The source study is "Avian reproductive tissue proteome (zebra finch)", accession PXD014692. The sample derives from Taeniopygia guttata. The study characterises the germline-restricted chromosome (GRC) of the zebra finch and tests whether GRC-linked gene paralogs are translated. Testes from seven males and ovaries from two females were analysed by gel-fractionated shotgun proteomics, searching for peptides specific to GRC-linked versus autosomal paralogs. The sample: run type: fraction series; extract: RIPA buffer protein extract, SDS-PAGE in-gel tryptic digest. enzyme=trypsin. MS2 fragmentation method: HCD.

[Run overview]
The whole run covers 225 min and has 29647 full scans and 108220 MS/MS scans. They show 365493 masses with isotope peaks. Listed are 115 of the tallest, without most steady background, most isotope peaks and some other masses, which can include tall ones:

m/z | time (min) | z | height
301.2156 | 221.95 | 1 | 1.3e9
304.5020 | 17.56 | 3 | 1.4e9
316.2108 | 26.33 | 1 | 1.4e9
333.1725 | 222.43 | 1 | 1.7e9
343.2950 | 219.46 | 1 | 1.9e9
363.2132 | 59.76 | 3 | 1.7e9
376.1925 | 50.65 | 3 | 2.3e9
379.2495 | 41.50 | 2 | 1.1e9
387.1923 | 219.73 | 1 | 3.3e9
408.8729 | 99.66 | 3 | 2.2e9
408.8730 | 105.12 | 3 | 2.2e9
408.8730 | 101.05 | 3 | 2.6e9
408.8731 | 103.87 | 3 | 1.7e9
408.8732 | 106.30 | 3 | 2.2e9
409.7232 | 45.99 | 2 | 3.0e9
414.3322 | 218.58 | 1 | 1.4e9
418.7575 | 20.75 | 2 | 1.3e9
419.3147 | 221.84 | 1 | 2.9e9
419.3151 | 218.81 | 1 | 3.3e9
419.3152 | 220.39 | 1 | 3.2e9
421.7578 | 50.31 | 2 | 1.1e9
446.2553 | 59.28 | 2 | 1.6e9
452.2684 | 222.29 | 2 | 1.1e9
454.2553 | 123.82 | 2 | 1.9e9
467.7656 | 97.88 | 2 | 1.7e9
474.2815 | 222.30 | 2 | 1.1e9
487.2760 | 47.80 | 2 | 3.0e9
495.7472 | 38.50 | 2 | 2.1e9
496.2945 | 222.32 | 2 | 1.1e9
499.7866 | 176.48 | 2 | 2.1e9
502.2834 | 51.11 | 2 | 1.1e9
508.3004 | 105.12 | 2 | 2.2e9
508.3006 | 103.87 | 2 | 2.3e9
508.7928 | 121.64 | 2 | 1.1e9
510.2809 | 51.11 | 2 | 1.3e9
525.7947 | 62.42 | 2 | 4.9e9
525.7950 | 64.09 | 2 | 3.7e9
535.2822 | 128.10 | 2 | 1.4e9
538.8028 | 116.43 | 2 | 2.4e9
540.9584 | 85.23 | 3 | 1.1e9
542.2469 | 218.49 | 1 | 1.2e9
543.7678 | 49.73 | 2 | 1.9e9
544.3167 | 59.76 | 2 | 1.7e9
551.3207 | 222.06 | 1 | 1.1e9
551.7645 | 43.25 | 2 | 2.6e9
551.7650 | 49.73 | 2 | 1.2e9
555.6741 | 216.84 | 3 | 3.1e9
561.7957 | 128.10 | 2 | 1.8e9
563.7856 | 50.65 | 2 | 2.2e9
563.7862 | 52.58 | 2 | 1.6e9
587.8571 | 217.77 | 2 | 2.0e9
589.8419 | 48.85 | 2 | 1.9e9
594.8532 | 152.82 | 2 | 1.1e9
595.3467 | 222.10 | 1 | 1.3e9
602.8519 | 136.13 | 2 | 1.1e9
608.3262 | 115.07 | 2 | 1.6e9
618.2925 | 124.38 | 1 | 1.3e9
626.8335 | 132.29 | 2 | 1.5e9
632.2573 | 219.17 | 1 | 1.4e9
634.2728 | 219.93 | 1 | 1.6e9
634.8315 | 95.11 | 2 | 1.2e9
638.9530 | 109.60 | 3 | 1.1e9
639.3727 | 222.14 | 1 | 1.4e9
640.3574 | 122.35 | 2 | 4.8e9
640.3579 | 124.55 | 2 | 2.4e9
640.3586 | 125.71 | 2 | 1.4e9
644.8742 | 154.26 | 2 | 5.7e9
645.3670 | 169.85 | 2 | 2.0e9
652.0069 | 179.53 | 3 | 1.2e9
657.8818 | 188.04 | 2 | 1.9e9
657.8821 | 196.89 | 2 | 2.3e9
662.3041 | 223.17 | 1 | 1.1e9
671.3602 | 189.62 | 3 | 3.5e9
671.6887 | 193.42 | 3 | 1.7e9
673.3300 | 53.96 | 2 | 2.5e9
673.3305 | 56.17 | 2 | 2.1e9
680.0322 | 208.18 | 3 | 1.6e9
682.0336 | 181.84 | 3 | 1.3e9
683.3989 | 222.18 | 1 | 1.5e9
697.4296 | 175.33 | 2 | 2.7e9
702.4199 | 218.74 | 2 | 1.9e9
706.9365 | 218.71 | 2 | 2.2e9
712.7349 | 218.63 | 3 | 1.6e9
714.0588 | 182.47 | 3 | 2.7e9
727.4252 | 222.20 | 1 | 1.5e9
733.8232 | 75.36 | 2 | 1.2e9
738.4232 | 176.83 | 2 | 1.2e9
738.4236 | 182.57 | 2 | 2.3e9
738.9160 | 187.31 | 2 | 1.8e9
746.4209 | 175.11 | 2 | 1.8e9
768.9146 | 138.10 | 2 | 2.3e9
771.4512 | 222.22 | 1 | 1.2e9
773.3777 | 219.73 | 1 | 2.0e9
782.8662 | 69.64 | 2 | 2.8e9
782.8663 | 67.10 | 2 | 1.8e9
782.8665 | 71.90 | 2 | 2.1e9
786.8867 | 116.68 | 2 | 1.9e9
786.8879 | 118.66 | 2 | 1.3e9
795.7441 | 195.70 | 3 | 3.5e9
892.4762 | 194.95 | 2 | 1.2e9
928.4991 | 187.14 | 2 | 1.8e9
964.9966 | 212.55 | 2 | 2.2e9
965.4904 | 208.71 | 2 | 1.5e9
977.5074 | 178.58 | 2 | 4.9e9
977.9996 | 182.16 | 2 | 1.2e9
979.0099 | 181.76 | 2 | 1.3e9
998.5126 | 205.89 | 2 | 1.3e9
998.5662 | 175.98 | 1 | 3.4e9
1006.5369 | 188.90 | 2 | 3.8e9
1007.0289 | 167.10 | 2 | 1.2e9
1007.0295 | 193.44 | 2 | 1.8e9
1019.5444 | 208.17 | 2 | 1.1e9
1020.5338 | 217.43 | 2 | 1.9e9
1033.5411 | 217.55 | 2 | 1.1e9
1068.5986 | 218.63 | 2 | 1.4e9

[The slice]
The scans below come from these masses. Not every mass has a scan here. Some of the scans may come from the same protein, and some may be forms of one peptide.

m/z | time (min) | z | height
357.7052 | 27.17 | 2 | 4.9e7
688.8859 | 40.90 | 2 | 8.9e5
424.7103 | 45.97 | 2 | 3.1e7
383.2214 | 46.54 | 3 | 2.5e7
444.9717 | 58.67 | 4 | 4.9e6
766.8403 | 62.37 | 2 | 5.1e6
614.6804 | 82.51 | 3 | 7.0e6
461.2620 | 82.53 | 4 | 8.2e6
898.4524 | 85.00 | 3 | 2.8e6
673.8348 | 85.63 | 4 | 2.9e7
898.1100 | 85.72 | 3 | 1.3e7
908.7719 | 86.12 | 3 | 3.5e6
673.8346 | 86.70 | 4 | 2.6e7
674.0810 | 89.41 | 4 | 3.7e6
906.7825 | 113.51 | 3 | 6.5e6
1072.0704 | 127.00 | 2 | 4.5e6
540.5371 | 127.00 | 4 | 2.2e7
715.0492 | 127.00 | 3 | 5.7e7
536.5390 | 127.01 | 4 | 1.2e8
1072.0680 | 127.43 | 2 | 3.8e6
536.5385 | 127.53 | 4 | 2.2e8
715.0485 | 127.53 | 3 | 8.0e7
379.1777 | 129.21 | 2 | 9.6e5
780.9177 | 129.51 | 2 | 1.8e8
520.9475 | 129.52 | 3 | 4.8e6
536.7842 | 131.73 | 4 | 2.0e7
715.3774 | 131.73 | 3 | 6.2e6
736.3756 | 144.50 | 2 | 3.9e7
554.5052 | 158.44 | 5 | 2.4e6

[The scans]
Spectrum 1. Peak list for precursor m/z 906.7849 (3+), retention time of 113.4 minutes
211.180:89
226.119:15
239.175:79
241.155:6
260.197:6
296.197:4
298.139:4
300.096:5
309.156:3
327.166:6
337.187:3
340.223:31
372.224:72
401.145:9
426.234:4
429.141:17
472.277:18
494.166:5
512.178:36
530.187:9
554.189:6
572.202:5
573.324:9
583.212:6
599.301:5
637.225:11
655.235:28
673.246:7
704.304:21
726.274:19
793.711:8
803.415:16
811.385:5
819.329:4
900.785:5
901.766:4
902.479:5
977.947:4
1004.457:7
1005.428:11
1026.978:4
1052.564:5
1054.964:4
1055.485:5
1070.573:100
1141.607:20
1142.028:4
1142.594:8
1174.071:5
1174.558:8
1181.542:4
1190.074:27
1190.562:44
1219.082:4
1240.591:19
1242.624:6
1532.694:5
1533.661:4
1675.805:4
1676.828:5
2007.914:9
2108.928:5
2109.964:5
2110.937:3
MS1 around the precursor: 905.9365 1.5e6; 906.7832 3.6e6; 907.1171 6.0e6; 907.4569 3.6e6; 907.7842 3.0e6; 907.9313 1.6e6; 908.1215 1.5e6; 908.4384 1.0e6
Explained peaks: 372.224 y3, 704.304 y6, 819.329 y7, 1005.428 y8, 1532.694 y13, 1026.978 y17++, 1190.074 y20++, 793.711 y20+++, 1240.591 y21++, 239.175 b2, 340.223 b3, 1174.071 b20++, 1181.542 y20-NH3++, 211.180 a2, 900.785 parent-H2O+++, 226.119 PQ internal, 309.156 PTQ-H2O internal, 327.166 PTQ internal, 426.234 PTQV internal
ID: [+26.0157]-VLTPTQVQHRPTSIEWDGC[+57.0215]DPQK (unlikely, 35%) or none of these (likely, 65%)
Source protein: Phosphatidylethanolamine-binding protein 1 (PEBP1, B5G187), if the peptide is right

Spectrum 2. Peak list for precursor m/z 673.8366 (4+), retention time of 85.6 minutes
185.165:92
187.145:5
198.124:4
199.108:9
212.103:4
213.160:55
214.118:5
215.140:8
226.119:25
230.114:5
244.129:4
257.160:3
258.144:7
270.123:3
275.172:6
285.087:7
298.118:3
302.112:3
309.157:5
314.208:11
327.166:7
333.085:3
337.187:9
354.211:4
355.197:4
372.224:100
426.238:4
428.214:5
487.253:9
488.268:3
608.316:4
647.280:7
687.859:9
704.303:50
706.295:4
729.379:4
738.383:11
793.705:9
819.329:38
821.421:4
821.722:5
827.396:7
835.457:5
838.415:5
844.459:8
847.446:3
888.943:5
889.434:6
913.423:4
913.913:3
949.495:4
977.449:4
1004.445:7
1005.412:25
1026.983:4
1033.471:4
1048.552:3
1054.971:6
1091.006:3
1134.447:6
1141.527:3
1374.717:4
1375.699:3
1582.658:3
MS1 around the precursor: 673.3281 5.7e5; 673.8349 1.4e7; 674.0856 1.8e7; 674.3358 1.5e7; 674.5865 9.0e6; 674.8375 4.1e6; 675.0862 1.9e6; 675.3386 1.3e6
Explained peaks: 275.172 y2, 372.224 y3, 487.253 y4, 244.129 y4++, 647.280 y5, 704.303 y6, 819.329 y7, 1005.412 y8, 1134.447 y9, 913.423 y15++, 977.449 y16++, 1026.983 y17++, 1091.006 y18++, 1141.527 y19++, 793.705 y20+++, 827.396 y21+++, 213.160 b2, 314.208 b3, 844.459 b15++, 257.160 y2-H2O, 258.144 y2-NH3, 354.211 y3-H2O, 355.197 y3-NH3, 835.457 b15-H2O++, 185.165 a2, 187.145 LT-CO internal, 198.124 PQ-CO internal, 199.108 TP internal, 212.103 TQ-H2O internal, 215.140 LT internal, 226.119 PQ internal, 230.114 TQ internal, 302.112 WD internal, 309.157 PTQ-H2O internal, 327.166 PTQ internal, 333.085 DGC[+57.0215] internal, 426.238 PTQV internal, 428.214 TPTQ internal
ID: VLTPTQVQHRPTSIEWDGC[+57.0215]DPQK (confident, 99%)
Source protein: Phosphatidylethanolamine-binding protein 1 (PEBP1, B5G187)

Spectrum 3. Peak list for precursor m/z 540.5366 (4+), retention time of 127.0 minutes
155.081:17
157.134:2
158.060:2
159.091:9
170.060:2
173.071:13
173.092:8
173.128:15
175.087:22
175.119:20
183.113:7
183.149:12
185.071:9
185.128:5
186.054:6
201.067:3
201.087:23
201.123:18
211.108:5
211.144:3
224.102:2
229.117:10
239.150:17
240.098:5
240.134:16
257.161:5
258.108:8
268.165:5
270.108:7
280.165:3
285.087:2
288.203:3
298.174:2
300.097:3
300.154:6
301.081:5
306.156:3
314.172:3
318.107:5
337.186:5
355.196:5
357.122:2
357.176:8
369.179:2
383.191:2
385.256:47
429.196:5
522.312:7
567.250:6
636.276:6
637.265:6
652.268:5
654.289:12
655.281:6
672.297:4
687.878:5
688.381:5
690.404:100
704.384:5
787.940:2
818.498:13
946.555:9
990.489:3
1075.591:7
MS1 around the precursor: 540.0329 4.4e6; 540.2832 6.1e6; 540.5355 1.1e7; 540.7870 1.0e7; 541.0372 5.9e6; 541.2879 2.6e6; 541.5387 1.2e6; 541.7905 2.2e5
Explained peaks: 175.119 y1, 288.203 y2, 385.256 y3, 522.312 y4, 690.404 y6, 818.498 y7, 946.555 y8, 1075.591 y9, 687.878 y12++, 787.940 y14++, 318.107 b2, 672.297 b6, 300.097 b2-H2O, 357.122 b3-H2O, 567.250 b5-H2O, 654.289 b6-H2O, 175.087 a1, 155.081 GP internal, 157.134 LA-CO internal, 173.092 AE-CO internal, 173.128 LS-CO internal, 183.113 LS-H2O internal, 183.149 PL-CO internal, 185.128 LA internal, 201.087 AE internal, 201.123 LS internal, 211.108 EV-H2O internal, 211.144 PL internal, 229.117 EV internal, 240.098 EQ-H2O internal, 257.161 QK internal, 258.108 EQ internal, 268.165 GPL internal, 270.108 DGP internal, 280.165 PLS-H2O internal, 298.174 PLS internal, 300.154 AEV internal, 306.156 PAH internal, 314.172 LAE internal, 355.196 GPLS internal, 357.176 VEQ internal, 383.191 DGPL internal, 429.196 AEVE internal, 159.091 immonium W, 688.381 y12++ M+1
ID: W[+15.9949]DGPLSLAEVEQKPAHPLR (likely, 75%) or none of these (unlikely, 25%)
Source protein: Phosphatidylethanolamine-binding protein 1 (PEBP1, B5G187), if the peptide is right

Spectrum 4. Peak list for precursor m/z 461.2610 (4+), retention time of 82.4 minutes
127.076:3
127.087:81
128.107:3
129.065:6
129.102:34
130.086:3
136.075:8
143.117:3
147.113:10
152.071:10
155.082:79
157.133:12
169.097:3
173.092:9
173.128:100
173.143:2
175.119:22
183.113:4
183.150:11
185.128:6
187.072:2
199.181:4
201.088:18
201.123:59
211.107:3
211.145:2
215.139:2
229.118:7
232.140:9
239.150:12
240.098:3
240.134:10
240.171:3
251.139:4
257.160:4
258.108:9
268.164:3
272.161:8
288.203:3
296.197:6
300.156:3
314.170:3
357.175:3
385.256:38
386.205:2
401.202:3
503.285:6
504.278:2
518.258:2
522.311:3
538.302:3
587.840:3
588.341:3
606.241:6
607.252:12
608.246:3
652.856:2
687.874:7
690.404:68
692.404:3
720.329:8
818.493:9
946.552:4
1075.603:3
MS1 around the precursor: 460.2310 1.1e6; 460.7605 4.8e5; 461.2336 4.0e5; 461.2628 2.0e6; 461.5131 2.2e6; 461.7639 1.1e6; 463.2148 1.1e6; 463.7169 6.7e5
Explained peaks: 175.119 y1, 288.203 y2, 385.256 y3, 522.311 y4, 690.404 y6, 818.493 y7, 946.552 y8, 1075.603 y9, 538.302 y9++, 587.840 y10++, 687.874 y12++, 155.082 b2, 268.164 b3, 127.087 a2, 240.171 a3, 157.133 LA-CO internal, 169.097 PA internal, 173.092 AE-CO internal, 173.128 LS-CO internal, 183.113 LS-H2O internal, 183.150 PL-CO internal, 185.128 LA internal, 201.088 AE internal, 201.123 LS internal, 211.107 EV-H2O internal, 211.145 PL internal, 229.118 EV internal, 240.098 EQ-H2O internal, 257.160 QK internal, 258.108 EQ internal, 272.161 SLA internal, 300.156 AEV internal, 314.170 LAE internal, 357.175 VEQ internal, 386.205 EQK internal, 401.202 SLAE internal, 588.341 y10++ M+1
ID: GPLSLAEVEQKPAHPLR (confident, 99%)
Source protein: Phosphatidylethanolamine-binding protein 1 (PEBP1, B5G187)

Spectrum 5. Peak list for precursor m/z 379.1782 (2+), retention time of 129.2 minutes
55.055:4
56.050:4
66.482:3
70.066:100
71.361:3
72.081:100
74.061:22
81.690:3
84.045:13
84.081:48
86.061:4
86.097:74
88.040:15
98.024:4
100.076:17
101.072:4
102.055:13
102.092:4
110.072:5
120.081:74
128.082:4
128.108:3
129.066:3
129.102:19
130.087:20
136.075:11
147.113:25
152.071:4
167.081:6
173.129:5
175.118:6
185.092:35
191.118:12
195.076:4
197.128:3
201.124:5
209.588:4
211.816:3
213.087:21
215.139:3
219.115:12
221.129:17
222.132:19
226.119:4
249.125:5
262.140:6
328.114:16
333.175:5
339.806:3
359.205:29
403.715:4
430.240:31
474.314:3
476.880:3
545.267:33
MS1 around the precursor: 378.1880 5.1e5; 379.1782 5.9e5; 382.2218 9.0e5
Explained peaks: 175.118 y1, 359.205 y3, 430.240 y4, 545.267 y5, 213.087 b2, 328.114 b3, 195.076 b2-H2O, 88.040 a1, 185.092 a2, 70.066 immonium P
ID: DPDAPSR (probable, 85%) or none of these (unlikely, 15%)
Source protein: Phosphatidylethanolamine-binding protein 1 (PEBP1, B5G187)

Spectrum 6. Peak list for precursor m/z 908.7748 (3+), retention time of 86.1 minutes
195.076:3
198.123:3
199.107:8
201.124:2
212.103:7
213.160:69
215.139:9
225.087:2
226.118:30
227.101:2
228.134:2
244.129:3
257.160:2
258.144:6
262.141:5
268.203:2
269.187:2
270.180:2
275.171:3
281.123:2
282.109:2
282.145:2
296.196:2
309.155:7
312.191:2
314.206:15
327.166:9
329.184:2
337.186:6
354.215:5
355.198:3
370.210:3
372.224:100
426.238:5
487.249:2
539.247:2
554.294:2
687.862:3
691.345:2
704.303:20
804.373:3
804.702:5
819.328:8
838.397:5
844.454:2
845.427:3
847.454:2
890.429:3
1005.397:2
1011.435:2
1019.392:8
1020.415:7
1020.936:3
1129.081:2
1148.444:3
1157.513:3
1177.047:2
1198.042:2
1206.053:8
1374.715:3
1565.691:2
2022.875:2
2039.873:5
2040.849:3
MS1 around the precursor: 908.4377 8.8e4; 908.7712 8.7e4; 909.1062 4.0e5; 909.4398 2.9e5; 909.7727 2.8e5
Explained peaks: 275.171 y2, 372.224 y3, 487.249 y4, 244.129 y4++, 704.303 y6, 819.328 y7, 1206.053 y20++, 804.373 y20+++, 213.160 b2, 314.206 b3, 844.454 b15++, 1177.047 b20++, 257.160 y2-H2O, 258.144 y2-NH3, 354.215 y3-H2O, 355.198 y3-NH3, 1019.392 y8-H2O, 296.196 b3-H2O, 198.123 PQ-CO internal, 199.107 TP internal, 201.124 SI internal, 215.139 LT internal, 226.118 PQ internal, 228.134 QV internal, 309.155 PTQ-H2O internal, 312.191 LTP internal, 327.166 PTQ internal, 329.184 TQV internal, 554.294 PTQVQ internal, 804.702 y20+++ M+1
ID: VLTPTQVQHRPTSIEW[+31.9898]DGC[+57.0215]DPQK (possible, 40%) or none of these (possible, 60%)
Source protein: Phosphatidylethanolamine-binding protein 1 (PEBP1, B5G187), if the peptide is right

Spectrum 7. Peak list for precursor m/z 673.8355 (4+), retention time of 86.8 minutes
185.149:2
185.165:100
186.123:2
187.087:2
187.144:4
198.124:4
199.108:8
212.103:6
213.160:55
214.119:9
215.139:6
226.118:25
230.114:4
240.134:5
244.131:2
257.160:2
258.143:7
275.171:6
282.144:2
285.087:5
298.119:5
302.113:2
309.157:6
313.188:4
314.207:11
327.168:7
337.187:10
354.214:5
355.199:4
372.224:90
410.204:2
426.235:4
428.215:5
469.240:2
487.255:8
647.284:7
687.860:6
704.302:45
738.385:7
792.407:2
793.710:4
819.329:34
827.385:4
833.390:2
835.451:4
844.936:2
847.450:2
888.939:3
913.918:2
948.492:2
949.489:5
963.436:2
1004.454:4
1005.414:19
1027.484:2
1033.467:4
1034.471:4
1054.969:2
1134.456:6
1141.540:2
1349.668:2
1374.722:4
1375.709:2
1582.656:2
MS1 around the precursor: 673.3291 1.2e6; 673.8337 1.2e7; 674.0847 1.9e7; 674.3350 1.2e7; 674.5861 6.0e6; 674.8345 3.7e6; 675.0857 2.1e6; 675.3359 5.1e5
Same precursor as scan 2. Recurring here: scan 2's y5, y6, y7, y8, y9, y19++, y20+++ and y21+++.
Explained peaks: 275.171 y2, 372.224 y3, 487.255 y4, 244.131 y4++, 647.284 y5, 704.302 y6, 819.329 y7, 1005.414 y8, 1134.456 y9, 1141.540 y19++, 793.710 y20+++, 827.385 y21+++, 213.160 b2, 314.207 b3, 257.160 y2-H2O, 258.143 y2-NH3, 354.214 y3-H2O, 355.199 y3-NH3, 469.240 y4-H2O, 835.451 b15-H2O++, 185.165 a2, 187.144 LT-CO internal, 198.124 PQ-CO internal, 199.108 TP internal, 212.103 TQ-H2O internal, 215.139 LT internal, 226.118 PQ internal, 230.114 TQ internal, 302.113 WD internal, 309.157 PTQ-H2O internal, 327.168 PTQ internal, 426.235 PTQV internal, 428.215 TPTQ internal
ID: VLTPTQVQHRPTSIEWDGC[+57.0215]DPQK (confident, 99%)
Source protein: Phosphatidylethanolamine-binding protein 1 (PEBP1, B5G187)

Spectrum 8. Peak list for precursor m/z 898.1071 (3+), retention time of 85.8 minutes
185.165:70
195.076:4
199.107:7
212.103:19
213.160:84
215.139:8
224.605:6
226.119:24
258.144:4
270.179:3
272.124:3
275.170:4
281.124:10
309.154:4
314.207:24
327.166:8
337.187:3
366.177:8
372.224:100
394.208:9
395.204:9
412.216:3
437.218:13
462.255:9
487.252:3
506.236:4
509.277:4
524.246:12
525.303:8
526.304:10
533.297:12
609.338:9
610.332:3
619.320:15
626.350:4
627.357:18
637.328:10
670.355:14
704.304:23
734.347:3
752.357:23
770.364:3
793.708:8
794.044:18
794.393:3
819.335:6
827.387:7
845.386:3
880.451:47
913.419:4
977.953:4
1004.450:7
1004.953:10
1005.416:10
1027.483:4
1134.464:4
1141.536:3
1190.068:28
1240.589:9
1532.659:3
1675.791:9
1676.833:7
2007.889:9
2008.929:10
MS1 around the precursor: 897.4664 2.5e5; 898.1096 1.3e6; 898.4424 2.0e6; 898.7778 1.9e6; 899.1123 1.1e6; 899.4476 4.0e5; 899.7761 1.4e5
The same neutral mass as scan 7, at another charge. Shared peaks include that scan's y3, y4, y6, y7, y8, y9, y19++ and y20+++.
Explained peaks: 275.170 y2, 372.224 y3, 487.252 y4, 704.304 y6, 819.335 y7, 1005.416 y8, 1134.464 y9, 1532.659 y13, 913.419 y15++, 1141.536 y19++, 1190.068 y20++, 793.708 y20+++, 1240.589 y21++, 213.160 b2, 314.207 b3, 258.144 y2-NH3, 185.165 a2, 199.107 TP internal, 215.139 LT internal, 226.119 PQ internal, 309.154 PTQ-H2O internal, 327.166 PTQ internal, 794.044 y20+++ M+1
ID: VLTPTQVQHRPTSIEWDGC[+57.0215]DPQK (confident, 99%)
Source protein: Phosphatidylethanolamine-binding protein 1 (PEBP1, B5G187)

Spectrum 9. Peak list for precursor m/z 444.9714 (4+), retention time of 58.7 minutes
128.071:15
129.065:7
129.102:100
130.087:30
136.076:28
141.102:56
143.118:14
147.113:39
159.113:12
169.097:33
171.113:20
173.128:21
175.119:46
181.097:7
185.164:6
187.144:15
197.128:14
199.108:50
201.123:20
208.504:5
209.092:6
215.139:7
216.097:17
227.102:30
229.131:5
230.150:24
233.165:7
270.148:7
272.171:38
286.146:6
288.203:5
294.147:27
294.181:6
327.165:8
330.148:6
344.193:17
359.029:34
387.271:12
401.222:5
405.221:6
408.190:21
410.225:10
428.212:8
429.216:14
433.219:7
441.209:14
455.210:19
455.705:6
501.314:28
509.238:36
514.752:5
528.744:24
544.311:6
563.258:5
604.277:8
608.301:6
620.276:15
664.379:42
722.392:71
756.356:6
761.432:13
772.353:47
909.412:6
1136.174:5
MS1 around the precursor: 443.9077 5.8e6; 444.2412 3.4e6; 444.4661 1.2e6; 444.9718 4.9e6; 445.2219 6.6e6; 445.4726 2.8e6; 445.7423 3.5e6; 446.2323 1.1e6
Explained peaks: 147.113 y1, 294.147 y2, 408.190 y3, 509.238 y4, 608.301 y5, 433.219 b3, 772.353 b5, 909.412 b6, 455.210 b6++, 528.744 b7++, 129.102 y1-H2O, 130.087 y1-NH3, 230.150 y2-CH4SO, 344.193 y3-CH4SO, 544.311 y5-CH4SO, 405.221 a3
ID: FREW[+15.9949]HHFLVTNM[+15.9949]K (possible, 55%) or FREWH[+15.9949]HFLVTNM[+15.9949]K (unlikely, 10%) or FREWHH[+15.9949]FLVTNM[+15.9949]K (unlikely, 5%) or none of these (unlikely, 30%)
The fragments leave the site open.
Source protein: Phosphatidylethanolamine-binding protein 1 (PEBP1, B5G187), if the peptide is right

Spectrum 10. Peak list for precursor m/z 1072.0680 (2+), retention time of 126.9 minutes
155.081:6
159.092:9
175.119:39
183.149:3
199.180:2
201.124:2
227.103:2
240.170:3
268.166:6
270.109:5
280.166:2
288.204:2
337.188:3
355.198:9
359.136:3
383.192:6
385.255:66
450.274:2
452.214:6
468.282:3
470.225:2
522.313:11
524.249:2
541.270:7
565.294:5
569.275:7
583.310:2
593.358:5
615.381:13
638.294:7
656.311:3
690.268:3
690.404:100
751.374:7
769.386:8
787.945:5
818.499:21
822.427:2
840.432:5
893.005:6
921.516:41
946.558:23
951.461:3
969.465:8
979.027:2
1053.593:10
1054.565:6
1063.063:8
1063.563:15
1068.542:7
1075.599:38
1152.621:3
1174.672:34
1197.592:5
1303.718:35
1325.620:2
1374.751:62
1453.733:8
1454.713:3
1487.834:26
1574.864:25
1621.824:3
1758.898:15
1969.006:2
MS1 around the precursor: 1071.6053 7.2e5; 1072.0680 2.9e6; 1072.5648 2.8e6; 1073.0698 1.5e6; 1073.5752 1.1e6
Compared with scan 4, the neutral mass is about 301.11 Da heavier. Shared peaks include that scan's y1, y2, y3, y4, y6, y7, y8 and y9. Moved by the same mass: scan 4's b3 to 569.275 (b5 here).
Explained peaks: 175.119 y1, 288.204 y2, 385.255 y3, 522.313 y4, 593.358 y5, 690.404 y6, 818.499 y7, 946.558 y8, 1075.599 y9, 1174.672 y10, 1303.718 y11, 1374.751 y12, 1487.834 y13, 1574.864 y14, 787.945 y14++, 893.005 y16++, 921.516 y17++, 979.027 y18++, 359.136 b3, 569.275 b5, 656.311 b6, 769.386 b7, 840.432 b8, 969.465 b9, 1068.542 b10, 1197.592 b11, 1453.733 b13, 1621.824 b15, 1758.898 b16, 1969.006 b18, 638.294 b6-H2O, 751.374 b7-H2O, 951.461 b9-H2O, 1063.063 parent-H2O++, 1063.563 parent-NH3++, 155.081 GP internal, 201.124 LS internal, 268.166 GPL internal, 270.109 DGP internal, 355.198 GPLS internal, 383.192 DGPL internal, 159.092 immonium W
ID: WDGPLSLAEVEQKPAHPLR (confident, 99%)
Source protein: Phosphatidylethanolamine-binding protein 1 (PEBP1, B5G187)

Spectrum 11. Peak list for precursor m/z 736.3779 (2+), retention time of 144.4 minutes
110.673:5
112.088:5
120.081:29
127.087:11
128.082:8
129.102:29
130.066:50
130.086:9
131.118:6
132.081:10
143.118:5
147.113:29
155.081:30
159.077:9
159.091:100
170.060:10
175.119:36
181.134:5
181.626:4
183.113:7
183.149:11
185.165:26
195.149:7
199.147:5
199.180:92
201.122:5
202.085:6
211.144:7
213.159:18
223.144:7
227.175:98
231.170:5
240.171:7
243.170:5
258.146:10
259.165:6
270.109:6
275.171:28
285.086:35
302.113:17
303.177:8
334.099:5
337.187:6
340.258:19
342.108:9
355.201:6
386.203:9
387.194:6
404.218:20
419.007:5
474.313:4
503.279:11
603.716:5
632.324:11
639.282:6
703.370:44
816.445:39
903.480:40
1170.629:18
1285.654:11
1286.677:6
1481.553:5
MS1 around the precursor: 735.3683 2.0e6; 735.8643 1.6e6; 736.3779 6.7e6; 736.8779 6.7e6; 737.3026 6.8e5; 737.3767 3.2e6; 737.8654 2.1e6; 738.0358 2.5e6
Against scan 10, this peptide measures about 671.38 Da lighter. Moved by the same mass: scan 10's y8 to 275.171 (y2 here), y9 to 404.218 (y3 here), y10 to 503.279 (y4 here), y11 to 632.324 (y5 here), y12 to 703.370 (y6 here).
Explained peaks: 147.113 y1, 275.171 y2, 404.218 y3, 503.279 y4, 632.324 y5, 703.370 y6, 816.445 y7, 903.480 y8, 1170.629 y11, 1285.654 y12, 302.113 b2, 129.102 y1-H2O, 130.086 y1-NH3, 258.146 y2-NH3, 386.203 y3-H2O, 387.194 y3-NH3, 270.109 DGP internal, 159.091 immonium W
ID: WDGPLSLAEVEQK (confident, 99%)
Source protein: Phosphatidylethanolamine-binding protein 1 (PEBP1, B5G187)

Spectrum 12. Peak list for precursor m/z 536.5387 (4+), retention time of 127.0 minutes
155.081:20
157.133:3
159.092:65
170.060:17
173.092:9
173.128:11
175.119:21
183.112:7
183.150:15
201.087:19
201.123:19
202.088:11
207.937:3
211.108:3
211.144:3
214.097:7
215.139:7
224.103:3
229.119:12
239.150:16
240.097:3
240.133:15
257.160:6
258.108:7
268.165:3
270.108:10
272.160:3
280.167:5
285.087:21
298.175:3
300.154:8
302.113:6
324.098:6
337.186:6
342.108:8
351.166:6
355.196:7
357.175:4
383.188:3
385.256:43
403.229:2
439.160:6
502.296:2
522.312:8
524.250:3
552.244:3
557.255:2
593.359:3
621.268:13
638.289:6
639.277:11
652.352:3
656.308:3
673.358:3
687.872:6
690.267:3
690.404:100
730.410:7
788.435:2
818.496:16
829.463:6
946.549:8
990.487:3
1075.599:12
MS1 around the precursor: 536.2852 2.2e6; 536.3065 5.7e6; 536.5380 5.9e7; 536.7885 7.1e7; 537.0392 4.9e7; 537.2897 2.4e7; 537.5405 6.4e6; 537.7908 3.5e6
The same neutral mass as scan 10, in a different charge state and at about the same time. Recurring here: scan 10's y1, y3, y4, y5, y6, y7, y8 and y9.
Explained peaks: 175.119 y1, 385.256 y3, 522.312 y4, 593.359 y5, 690.404 y6, 818.496 y7, 946.549 y8, 1075.599 y9, 652.352 y11++, 687.872 y12++, 302.113 b2, 656.308 b6, 337.186 y6-NH3++, 638.289 b6-H2O, 155.081 GP internal, 173.092 AE-CO internal, 173.128 LS-CO internal, 183.112 LS-H2O internal, 183.150 PL-CO internal, 201.087 AE internal, 201.123 LS internal, 211.108 EV-H2O internal, 211.144 PL internal, 229.119 EV internal, 240.097 EQ-H2O internal, 257.160 QK internal, 258.108 EQ internal, 268.165 GPL internal, 270.108 DGP internal, 272.160 SLA internal, 280.167 PLS-H2O internal, 298.175 PLS internal, 300.154 AEV internal, 355.196 GPLS internal, 357.175 VEQ internal, 159.092 immonium W
ID: WDGPLSLAEVEQKPAHPLR (confident, 99%)
Source protein: Phosphatidylethanolamine-binding protein 1 (PEBP1, B5G187)

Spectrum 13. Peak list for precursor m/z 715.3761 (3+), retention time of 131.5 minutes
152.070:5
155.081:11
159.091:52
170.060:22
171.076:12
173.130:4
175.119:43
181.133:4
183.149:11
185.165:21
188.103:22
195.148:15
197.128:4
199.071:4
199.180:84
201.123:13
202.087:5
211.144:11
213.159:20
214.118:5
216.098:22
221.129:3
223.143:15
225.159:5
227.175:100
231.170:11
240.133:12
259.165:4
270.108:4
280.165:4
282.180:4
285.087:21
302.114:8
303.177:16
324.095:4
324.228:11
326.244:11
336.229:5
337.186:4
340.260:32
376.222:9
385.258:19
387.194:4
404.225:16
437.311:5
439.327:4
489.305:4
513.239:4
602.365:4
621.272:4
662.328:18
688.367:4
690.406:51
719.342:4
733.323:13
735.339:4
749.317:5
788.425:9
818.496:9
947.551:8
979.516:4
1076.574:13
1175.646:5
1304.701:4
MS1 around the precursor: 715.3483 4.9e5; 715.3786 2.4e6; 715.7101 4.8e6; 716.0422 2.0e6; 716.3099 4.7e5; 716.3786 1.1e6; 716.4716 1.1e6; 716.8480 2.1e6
Compared with scan 12, the neutral mass is about 0.98 Da heavier. Shared peaks include scan 12's b2, y1, y3, y6 and y7. Moved by the same mass, divided by the ion's charge: scan 12's y8 to 947.551, y9 to 1076.574, y12++ to 688.367.
Explained peaks: 175.119 y1, 385.258 y3, 690.406 y6, 818.496 y7, 947.551 y8, 1076.574 y9, 1175.646 y10, 1304.701 y11, 688.367 y12++, 788.425 y14++, 979.516 y18++, 302.114 b2, 337.186 y6-NH3++, 719.342 b13-NH3++, 270.108 DGP internal, 159.091 immonium W
ID: WDGPLSLAEVEQ[+0.9840]KPAHPLR (confident, 99%)
Source protein: Phosphatidylethanolamine-binding protein 1 (PEBP1, B5G187)

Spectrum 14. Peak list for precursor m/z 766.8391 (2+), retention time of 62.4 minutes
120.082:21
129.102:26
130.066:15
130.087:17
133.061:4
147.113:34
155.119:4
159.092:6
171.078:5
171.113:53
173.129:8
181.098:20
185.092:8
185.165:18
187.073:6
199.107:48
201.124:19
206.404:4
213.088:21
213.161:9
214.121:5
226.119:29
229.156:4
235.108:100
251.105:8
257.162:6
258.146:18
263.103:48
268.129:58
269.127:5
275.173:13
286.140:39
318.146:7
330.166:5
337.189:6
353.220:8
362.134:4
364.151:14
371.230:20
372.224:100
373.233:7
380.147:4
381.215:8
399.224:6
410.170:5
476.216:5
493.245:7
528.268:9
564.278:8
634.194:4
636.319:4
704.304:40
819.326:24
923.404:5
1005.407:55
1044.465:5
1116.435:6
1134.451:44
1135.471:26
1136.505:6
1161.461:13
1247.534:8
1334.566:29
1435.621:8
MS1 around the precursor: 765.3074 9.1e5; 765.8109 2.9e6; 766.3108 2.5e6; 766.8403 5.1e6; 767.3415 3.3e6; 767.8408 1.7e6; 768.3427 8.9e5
Compared with scan 8, the neutral mass is about 1159.64 Da lighter. Recurring here: scan 8's y2, y3, y6, y7, y8 and y9.
Explained peaks: 147.113 y1, 275.173 y2, 372.224 y3, 704.304 y6, 819.326 y7, 410.170 y7++, 1005.407 y8, 1134.451 y9, 1247.534 y10, 1334.566 y11, 1435.621 y12, 199.107 b2, 286.140 b3, 399.224 b4, 528.268 b5, 1161.461 b10, 129.102 y1-H2O, 130.087 y1-NH3, 257.162 y2-H2O, 1116.435 y9-H2O, 181.098 b2-H2O, 268.129 b3-H2O, 381.215 b4-H2O, 171.113 a2, 258.146 a3, 371.230 a4, 173.129 SI-CO internal, 185.092 DP-CO internal, 201.124 SI internal, 213.088 DP internal, 226.119 PQ internal, 330.166 SIE internal, 159.092 immonium W
ID: PTSIEWDGC[+57.0215]DPQK (confident, 99%)
Source protein: Phosphatidylethanolamine-binding protein 1 (PEBP1, B5G187)

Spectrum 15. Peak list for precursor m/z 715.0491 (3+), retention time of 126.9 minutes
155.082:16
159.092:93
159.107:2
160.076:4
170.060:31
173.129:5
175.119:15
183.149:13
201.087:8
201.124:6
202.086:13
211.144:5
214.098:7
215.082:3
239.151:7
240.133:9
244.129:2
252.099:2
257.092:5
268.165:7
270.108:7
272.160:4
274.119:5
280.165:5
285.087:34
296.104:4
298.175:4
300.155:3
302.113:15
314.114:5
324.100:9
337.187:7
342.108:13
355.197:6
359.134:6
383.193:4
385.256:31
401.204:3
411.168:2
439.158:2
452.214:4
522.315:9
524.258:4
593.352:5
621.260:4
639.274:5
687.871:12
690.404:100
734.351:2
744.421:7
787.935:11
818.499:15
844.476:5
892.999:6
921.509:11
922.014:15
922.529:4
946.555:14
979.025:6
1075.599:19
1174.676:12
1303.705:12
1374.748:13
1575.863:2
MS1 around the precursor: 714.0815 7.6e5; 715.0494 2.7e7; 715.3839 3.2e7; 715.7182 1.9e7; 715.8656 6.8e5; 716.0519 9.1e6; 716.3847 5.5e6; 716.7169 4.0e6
Same neutral mass as scan 12, in a different charge state and at about the same time. Recurring here: scan 12's y3, y4, y5, y6, y7, y8, y9 and y12++.
Explained peaks: 175.119 y1, 385.256 y3, 522.315 y4, 593.352 y5, 690.404 y6, 818.499 y7, 946.555 y8, 1075.599 y9, 1174.676 y10, 1303.705 y11, 1374.748 y12, 687.871 y12++, 744.421 y13++, 787.935 y14++, 844.476 y15++, 892.999 y16++, 921.509 y17++, 979.025 y18++, 302.113 b2, 359.134 b3, 274.119 a2, 155.082 GP internal, 173.129 LS-CO internal, 183.149 PL-CO internal, 201.087 AE internal, 201.124 LS internal, 211.144 PL internal, 268.165 GPL internal, 270.108 DGP internal, 272.160 SLA internal, 280.165 PLS-H2O internal, 298.175 PLS internal, 300.155 AEV internal, 355.197 GPLS internal, 383.193 DGPL internal, 401.204 SLAE internal, 159.092 immonium W, 922.014 y17++ M+1
ID: WDGPLSLAEVEQKPAHPLR (confident, 99%)
Source protein: Phosphatidylethanolamine-binding protein 1 (PEBP1, B5G187)

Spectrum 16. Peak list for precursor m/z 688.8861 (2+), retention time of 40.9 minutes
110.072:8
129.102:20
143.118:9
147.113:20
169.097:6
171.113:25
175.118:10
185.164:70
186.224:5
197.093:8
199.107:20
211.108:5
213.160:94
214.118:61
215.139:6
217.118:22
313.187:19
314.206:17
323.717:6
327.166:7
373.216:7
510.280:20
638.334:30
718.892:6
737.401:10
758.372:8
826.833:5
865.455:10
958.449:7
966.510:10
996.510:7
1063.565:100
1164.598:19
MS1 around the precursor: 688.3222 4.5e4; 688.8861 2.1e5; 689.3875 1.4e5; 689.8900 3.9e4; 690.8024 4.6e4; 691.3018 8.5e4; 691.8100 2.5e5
Against scan 8, this peptide measures about 1315.54 Da lighter. Shared peaks include that scan's b2 and b3. Shifted by that mass: that scan's y13 to 217.118 (y2 here).
Explained peaks: 217.118 y2, 373.216 y3, 510.280 y4, 638.334 y5, 737.401 y6, 865.455 y7, 966.510 y8, 1063.565 y9, 1164.598 y10, 213.160 b2, 314.206 b3, 199.107 y2-H2O, 185.164 a2, 215.139 LT internal, 327.166 PTQ internal, 110.072 immonium H
ID: VLTPTQVQHRPT (confident, 99%)
Source protein: Phosphatidylethanolamine-binding protein 1 (PEBP1, B5G187)

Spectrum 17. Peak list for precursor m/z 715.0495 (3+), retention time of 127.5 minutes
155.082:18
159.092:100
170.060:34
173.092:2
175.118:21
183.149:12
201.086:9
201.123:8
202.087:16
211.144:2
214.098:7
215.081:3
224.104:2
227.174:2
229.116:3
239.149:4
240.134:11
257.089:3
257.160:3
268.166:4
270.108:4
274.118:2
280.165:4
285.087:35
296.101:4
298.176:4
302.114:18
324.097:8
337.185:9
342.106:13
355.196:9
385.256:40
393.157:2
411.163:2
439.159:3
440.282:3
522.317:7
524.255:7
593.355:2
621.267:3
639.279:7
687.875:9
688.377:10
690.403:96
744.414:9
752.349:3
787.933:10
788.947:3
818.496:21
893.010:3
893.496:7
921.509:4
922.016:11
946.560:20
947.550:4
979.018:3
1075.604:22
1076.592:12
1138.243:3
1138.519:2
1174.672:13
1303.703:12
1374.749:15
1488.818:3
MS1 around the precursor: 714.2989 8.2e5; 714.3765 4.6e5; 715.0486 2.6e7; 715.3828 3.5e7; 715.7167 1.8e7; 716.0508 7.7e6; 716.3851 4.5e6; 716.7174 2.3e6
The same neutral mass as scan 12, in a different charge state. Recurring here: scan 12's y3, y4, y5, y6, y7, y8, y9 and y12++.
Explained peaks: 175.118 y1, 385.256 y3, 522.317 y4, 593.355 y5, 690.403 y6, 818.496 y7, 946.560 y8, 1075.604 y9, 1174.672 y10, 1303.703 y11, 1374.749 y12, 687.875 y12++, 744.414 y13++, 787.933 y14++, 893.010 y16++, 921.509 y17++, 979.018 y18++, 302.114 b2, 274.118 a2, 155.082 GP internal, 173.092 AE-CO internal, 183.149 PL-CO internal, 201.086 AE internal, 201.123 LS internal, 211.144 PL internal, 229.116 EV internal, 257.160 QK internal, 268.166 GPL internal, 270.108 DGP internal, 280.165 PLS-H2O internal, 298.176 PLS internal, 355.196 GPLS internal, 159.092 immonium W, 688.377 y12++ M+1
ID: WDGPLSLAEVEQKPAHPLR (confident, 99%)
Source protein: Phosphatidylethanolamine-binding protein 1 (PEBP1, B5G187)

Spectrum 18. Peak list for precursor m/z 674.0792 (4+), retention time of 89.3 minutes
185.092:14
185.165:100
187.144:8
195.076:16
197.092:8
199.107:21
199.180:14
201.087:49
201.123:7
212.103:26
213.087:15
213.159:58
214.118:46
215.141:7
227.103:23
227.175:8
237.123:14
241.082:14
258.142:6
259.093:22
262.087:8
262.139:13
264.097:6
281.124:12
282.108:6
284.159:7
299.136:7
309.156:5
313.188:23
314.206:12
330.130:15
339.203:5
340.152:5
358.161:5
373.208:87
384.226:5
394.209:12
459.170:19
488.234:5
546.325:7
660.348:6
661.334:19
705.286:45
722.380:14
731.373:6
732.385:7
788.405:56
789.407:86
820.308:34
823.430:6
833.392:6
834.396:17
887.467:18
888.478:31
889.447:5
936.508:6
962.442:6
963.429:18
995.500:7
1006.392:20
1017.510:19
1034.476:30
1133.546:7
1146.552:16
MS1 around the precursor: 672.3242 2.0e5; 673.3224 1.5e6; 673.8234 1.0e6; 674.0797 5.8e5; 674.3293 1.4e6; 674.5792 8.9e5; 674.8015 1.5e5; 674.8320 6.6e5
Against scan 2, the neutral mass is about 0.97 Da heavier. Shared peaks include that scan's b2 and b3. Moved by the same mass: that scan's y4 to 488.234, y6 to 705.286, y7 to 820.308, y8 to 1006.392.
Explained peaks: 373.208 y3, 488.234 y4, 705.286 y6, 820.308 y7, 1006.392 y8, 213.159 b2, 314.206 b3, 258.142 y2-H2O, 185.165 a2
ID: VLTPTQVQHRPTSIEWDGC[+57.0215]DPQ[+0.9840]K (probable, 85%) or none of these (unlikely, 15%)
Source protein: Phosphatidylethanolamine-binding protein 1 (PEBP1, B5G187)

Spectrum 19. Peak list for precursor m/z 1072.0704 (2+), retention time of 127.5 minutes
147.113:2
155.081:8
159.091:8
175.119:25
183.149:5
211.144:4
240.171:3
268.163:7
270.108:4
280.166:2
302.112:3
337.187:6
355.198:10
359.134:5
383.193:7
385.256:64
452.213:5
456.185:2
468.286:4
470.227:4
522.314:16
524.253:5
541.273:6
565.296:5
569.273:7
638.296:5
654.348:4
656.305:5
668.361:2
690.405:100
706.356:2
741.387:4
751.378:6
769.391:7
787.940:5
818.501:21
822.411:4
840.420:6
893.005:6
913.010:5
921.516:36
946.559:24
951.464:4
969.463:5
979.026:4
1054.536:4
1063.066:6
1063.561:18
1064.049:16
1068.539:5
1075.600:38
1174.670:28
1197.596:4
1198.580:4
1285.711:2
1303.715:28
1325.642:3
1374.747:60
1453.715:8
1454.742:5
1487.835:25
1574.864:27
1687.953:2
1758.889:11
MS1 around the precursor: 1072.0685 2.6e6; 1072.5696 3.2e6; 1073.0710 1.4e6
The same neutral mass as scan 17, at another charge and at about the same time. The peaks in common include that scan's y9, y10, y11, y12, y14++, y16++, y17++ and y18++.
Explained peaks: 175.119 y1, 385.256 y3, 522.314 y4, 690.405 y6, 818.501 y7, 946.559 y8, 1075.600 y9, 1174.670 y10, 1303.715 y11, 1374.747 y12, 1487.835 y13, 1574.864 y14, 787.940 y14++, 1687.953 y15, 893.005 y16++, 921.516 y17++, 979.026 y18++, 302.112 b2, 359.134 b3, 456.185 b4, 569.273 b5, 656.305 b6, 769.391 b7, 840.420 b8, 969.463 b9, 1068.539 b10, 1325.642 b12, 1758.889 b16, 1285.711 y11-H2O, 913.010 y17-NH3++, 638.296 b6-H2O, 751.378 b7-H2O, 822.411 b8-H2O, 951.464 b9-H2O, 541.273 a5, 1063.066 parent-H2O++, 1063.561 parent-NH3++, 155.081 GP internal, 183.149 PL-CO internal, 211.144 PL internal, 270.108 DGP internal, 355.198 GPLS internal, 383.193 DGPL internal, 159.091 immonium W
ID: WDGPLSLAEVEQKPAHPLR (confident, 99%)
Source protein: Phosphatidylethanolamine-binding protein 1 (PEBP1, B5G187)

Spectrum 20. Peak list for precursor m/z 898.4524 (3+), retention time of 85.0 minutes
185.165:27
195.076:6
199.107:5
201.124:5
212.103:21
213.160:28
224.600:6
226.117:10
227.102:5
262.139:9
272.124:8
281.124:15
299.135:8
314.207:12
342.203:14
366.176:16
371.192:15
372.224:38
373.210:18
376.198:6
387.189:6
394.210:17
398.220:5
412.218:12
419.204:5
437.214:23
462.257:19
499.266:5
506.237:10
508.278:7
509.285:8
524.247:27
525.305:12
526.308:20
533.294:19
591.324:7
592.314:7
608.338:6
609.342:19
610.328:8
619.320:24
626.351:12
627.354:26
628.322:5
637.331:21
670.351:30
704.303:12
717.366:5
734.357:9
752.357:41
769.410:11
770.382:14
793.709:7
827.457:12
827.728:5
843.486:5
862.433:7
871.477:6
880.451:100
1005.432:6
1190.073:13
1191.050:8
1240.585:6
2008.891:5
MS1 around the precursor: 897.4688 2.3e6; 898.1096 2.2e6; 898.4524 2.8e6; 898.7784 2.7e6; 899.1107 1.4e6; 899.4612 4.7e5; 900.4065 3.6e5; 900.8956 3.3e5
Explained peaks: 372.224 y3, 704.303 y6, 793.709 y20+++, 1240.585 y21++, 213.160 b2, 314.207 b3, 185.165 a2
ID: VLTPTQVQHRPTSIEWDGC[+57.0215]DPQK at M+1 (possible, 60%) or none of these (possible, 40%)
Source protein: Phosphatidylethanolamine-binding protein 1 (PEBP1, B5G187), if the peptide is right

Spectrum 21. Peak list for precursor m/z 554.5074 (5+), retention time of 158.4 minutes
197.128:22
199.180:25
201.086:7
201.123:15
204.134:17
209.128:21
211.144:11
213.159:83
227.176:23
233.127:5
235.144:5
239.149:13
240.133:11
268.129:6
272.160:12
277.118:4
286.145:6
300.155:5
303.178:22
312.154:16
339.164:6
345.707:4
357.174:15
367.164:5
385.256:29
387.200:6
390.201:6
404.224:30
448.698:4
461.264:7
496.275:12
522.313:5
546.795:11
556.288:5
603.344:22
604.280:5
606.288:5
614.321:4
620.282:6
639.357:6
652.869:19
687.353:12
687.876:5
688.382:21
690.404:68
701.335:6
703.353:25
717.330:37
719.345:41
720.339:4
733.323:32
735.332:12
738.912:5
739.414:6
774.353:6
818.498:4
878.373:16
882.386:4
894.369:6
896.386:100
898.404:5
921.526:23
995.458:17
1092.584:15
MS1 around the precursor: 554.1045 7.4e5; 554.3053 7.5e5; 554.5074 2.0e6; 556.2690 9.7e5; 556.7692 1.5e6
Explained peaks: 385.256 y3, 522.313 y4, 690.404 y6, 345.707 y6++, 818.498 y7, 687.876 y12++, 197.128 b2, 312.154 b3, 496.275 b5, 688.382 y12++ M+1
ID: PVDLAKWDGPLSLAEVEQKPAHPLR at M+2 (probable, 90%)
Source protein: Phosphatidylethanolamine-binding protein 1 (PEBP1, B5G187)

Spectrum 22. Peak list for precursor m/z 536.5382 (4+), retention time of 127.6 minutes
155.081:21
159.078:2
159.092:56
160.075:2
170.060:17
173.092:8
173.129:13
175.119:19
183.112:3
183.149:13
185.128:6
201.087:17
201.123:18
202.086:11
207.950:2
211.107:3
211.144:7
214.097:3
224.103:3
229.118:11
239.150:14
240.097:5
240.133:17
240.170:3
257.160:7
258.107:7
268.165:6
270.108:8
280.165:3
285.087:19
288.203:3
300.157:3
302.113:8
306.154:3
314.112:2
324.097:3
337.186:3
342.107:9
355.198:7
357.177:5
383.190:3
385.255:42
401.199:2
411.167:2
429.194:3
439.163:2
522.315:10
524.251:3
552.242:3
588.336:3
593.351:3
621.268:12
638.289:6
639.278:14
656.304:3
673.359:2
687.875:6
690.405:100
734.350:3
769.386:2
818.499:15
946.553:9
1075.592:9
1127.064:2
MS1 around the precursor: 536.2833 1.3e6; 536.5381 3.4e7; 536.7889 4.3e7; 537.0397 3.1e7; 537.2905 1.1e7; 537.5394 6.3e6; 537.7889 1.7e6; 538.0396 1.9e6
Same neutral mass as scan 15, in a different charge state. Recurring here: scan 15's y3, y4, y5, y6, y7, y8, y9 and y12++.
Explained peaks: 175.119 y1, 288.203 y2, 385.255 y3, 522.315 y4, 593.351 y5, 690.405 y6, 818.499 y7, 946.553 y8, 1075.592 y9, 687.875 y12++, 302.113 b2, 656.304 b6, 769.386 b7, 638.289 b6-H2O, 155.081 GP internal, 173.092 AE-CO internal, 173.129 LS-CO internal, 183.112 LS-H2O internal, 183.149 PL-CO internal, 185.128 LA internal, 201.087 AE internal, 201.123 LS internal, 211.107 EV-H2O internal, 211.144 PL internal, 229.118 EV internal, 240.097 EQ-H2O internal, 257.160 QK internal, 258.107 EQ internal, 268.165 GPL internal, 270.108 DGP internal, 300.157 AEV internal, 306.154 PAH internal, 355.198 GPLS internal, 357.177 VEQ internal, 383.190 DGPL internal, 401.199 SLAE internal, 429.194 AEVE internal, 159.092 immonium W
ID: WDGPLSLAEVEQKPAHPLR (confident, 99%)
Source protein: Phosphatidylethanolamine-binding protein 1 (PEBP1, B5G187)

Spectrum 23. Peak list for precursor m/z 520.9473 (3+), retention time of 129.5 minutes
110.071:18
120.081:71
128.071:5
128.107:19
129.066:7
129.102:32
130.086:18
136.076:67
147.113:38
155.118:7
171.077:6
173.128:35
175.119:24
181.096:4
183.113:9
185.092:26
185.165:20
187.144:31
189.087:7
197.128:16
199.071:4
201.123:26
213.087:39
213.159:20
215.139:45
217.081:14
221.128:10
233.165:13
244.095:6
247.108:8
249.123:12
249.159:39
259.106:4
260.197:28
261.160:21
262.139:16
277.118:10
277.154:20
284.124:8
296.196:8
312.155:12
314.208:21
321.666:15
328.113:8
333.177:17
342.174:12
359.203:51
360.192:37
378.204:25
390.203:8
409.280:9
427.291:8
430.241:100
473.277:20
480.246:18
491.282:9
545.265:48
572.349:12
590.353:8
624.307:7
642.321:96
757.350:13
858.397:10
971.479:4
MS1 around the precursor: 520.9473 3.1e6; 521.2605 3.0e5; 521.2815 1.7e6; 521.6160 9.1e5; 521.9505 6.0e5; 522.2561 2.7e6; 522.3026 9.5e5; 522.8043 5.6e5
Against scan 5, the neutral mass is about 803.48 Da heavier. The peaks in common include scan 5's y1, y3, y4 and y5.
Explained peaks: 175.119 y1, 359.203 y3, 430.241 y4, 545.265 y5, 642.321 y6, 321.666 y6++, 757.350 y7, 858.397 y8, 971.479 y9, 277.154 b2, 378.204 b3, 491.282 b4, 590.353 b5, 342.174 y3-NH3, 624.307 y6-H2O, 360.192 b3-H2O, 473.277 b4-H2O, 572.349 b5-H2O, 249.159 a2, 185.092 PS internal, 185.165 LV-CO internal, 187.144 TL-CO internal, 189.087 TD-CO internal, 197.128 TL-H2O internal, 199.071 TD-H2O internal, 213.087 DP internal, 213.159 LV internal, 215.139 TL internal, 217.081 TD internal, 284.124 PDA internal, 296.196 TLV-H2O internal, 314.208 TLV internal, 328.113 DPD internal, 427.291 TLVL internal, 136.076 immonium Y
ID: LYTLVLTDPDAPSR (confident, 99%)
Source protein: Phosphatidylethanolamine-binding protein 1 (PEBP1, B5G187)

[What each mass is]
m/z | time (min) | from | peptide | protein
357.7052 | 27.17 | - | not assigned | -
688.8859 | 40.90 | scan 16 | VLTPTQVQHRPT | PEBP1
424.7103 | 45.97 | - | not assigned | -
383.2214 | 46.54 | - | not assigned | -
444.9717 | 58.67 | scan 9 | FREW[+15.9949]HHFLVTNM[+15.9949]K (uncertain) | PEBP1, if the peptide is right
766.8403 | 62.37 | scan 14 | PTSIEWDGC[+57.0215]DPQK | PEBP1
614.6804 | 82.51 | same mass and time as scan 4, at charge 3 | GPLSLAEVEQKPAHPLR | PEBP1
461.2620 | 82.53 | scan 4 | GPLSLAEVEQKPAHPLR | PEBP1
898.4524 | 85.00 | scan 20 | VLTPTQVQHRPTSIEWDGC[+57.0215]DPQK at M+1 (uncertain) | PEBP1, if the peptide is right
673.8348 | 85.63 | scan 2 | VLTPTQVQHRPTSIEWDGC[+57.0215]DPQK | PEBP1
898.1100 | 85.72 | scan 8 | VLTPTQVQHRPTSIEWDGC[+57.0215]DPQK | PEBP1
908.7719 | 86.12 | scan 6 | VLTPTQVQHRPTSIEW[+31.9898]DGC[+57.0215]DPQK (only a guess) | PEBP1, if the peptide is right
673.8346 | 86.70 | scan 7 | VLTPTQVQHRPTSIEWDGC[+57.0215]DPQK | PEBP1
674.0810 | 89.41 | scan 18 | VLTPTQVQHRPTSIEWDGC[+57.0215]DPQ[+0.9840]K | PEBP1
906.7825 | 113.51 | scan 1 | [+26.0157]-VLTPTQVQHRPTSIEWDGC[+57.0215]DPQK (only a guess) | PEBP1, if the peptide is right
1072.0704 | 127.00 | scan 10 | WDGPLSLAEVEQKPAHPLR | PEBP1
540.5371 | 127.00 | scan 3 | W[+15.9949]DGPLSLAEVEQKPAHPLR (uncertain) | PEBP1, if the peptide is right
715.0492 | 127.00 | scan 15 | WDGPLSLAEVEQKPAHPLR | PEBP1
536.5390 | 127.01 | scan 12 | WDGPLSLAEVEQKPAHPLR | PEBP1
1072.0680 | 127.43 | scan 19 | WDGPLSLAEVEQKPAHPLR | PEBP1
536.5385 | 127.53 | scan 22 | WDGPLSLAEVEQKPAHPLR | PEBP1
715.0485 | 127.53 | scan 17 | WDGPLSLAEVEQKPAHPLR | PEBP1
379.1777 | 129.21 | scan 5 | DPDAPSR | PEBP1
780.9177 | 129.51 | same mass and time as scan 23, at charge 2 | LYTLVLTDPDAPSR | PEBP1
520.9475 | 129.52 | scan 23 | LYTLVLTDPDAPSR | PEBP1
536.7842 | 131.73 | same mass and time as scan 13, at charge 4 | WDGPLSLAEVEQ[+0.9840]KPAHPLR | PEBP1
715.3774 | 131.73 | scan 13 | WDGPLSLAEVEQ[+0.9840]KPAHPLR | PEBP1
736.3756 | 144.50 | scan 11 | WDGPLSLAEVEQK | PEBP1
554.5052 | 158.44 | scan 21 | PVDLAKWDGPLSLAEVEQKPAHPLR at M+2 | PEBP1

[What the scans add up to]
- Scans 2, 4, 5, 7, 8, 10, 11, 12, 13, 14, 15, 16, 17, 18, 19, 21, 22 and 23: 9 peptides of Phosphatidylethanolamine-binding protein 1 (PEBP1, B5G187). These scans cover residues 2-26 and 40-76 of its 187 residues. Scans 1, 3, 6, 9 and 20 may belong here too.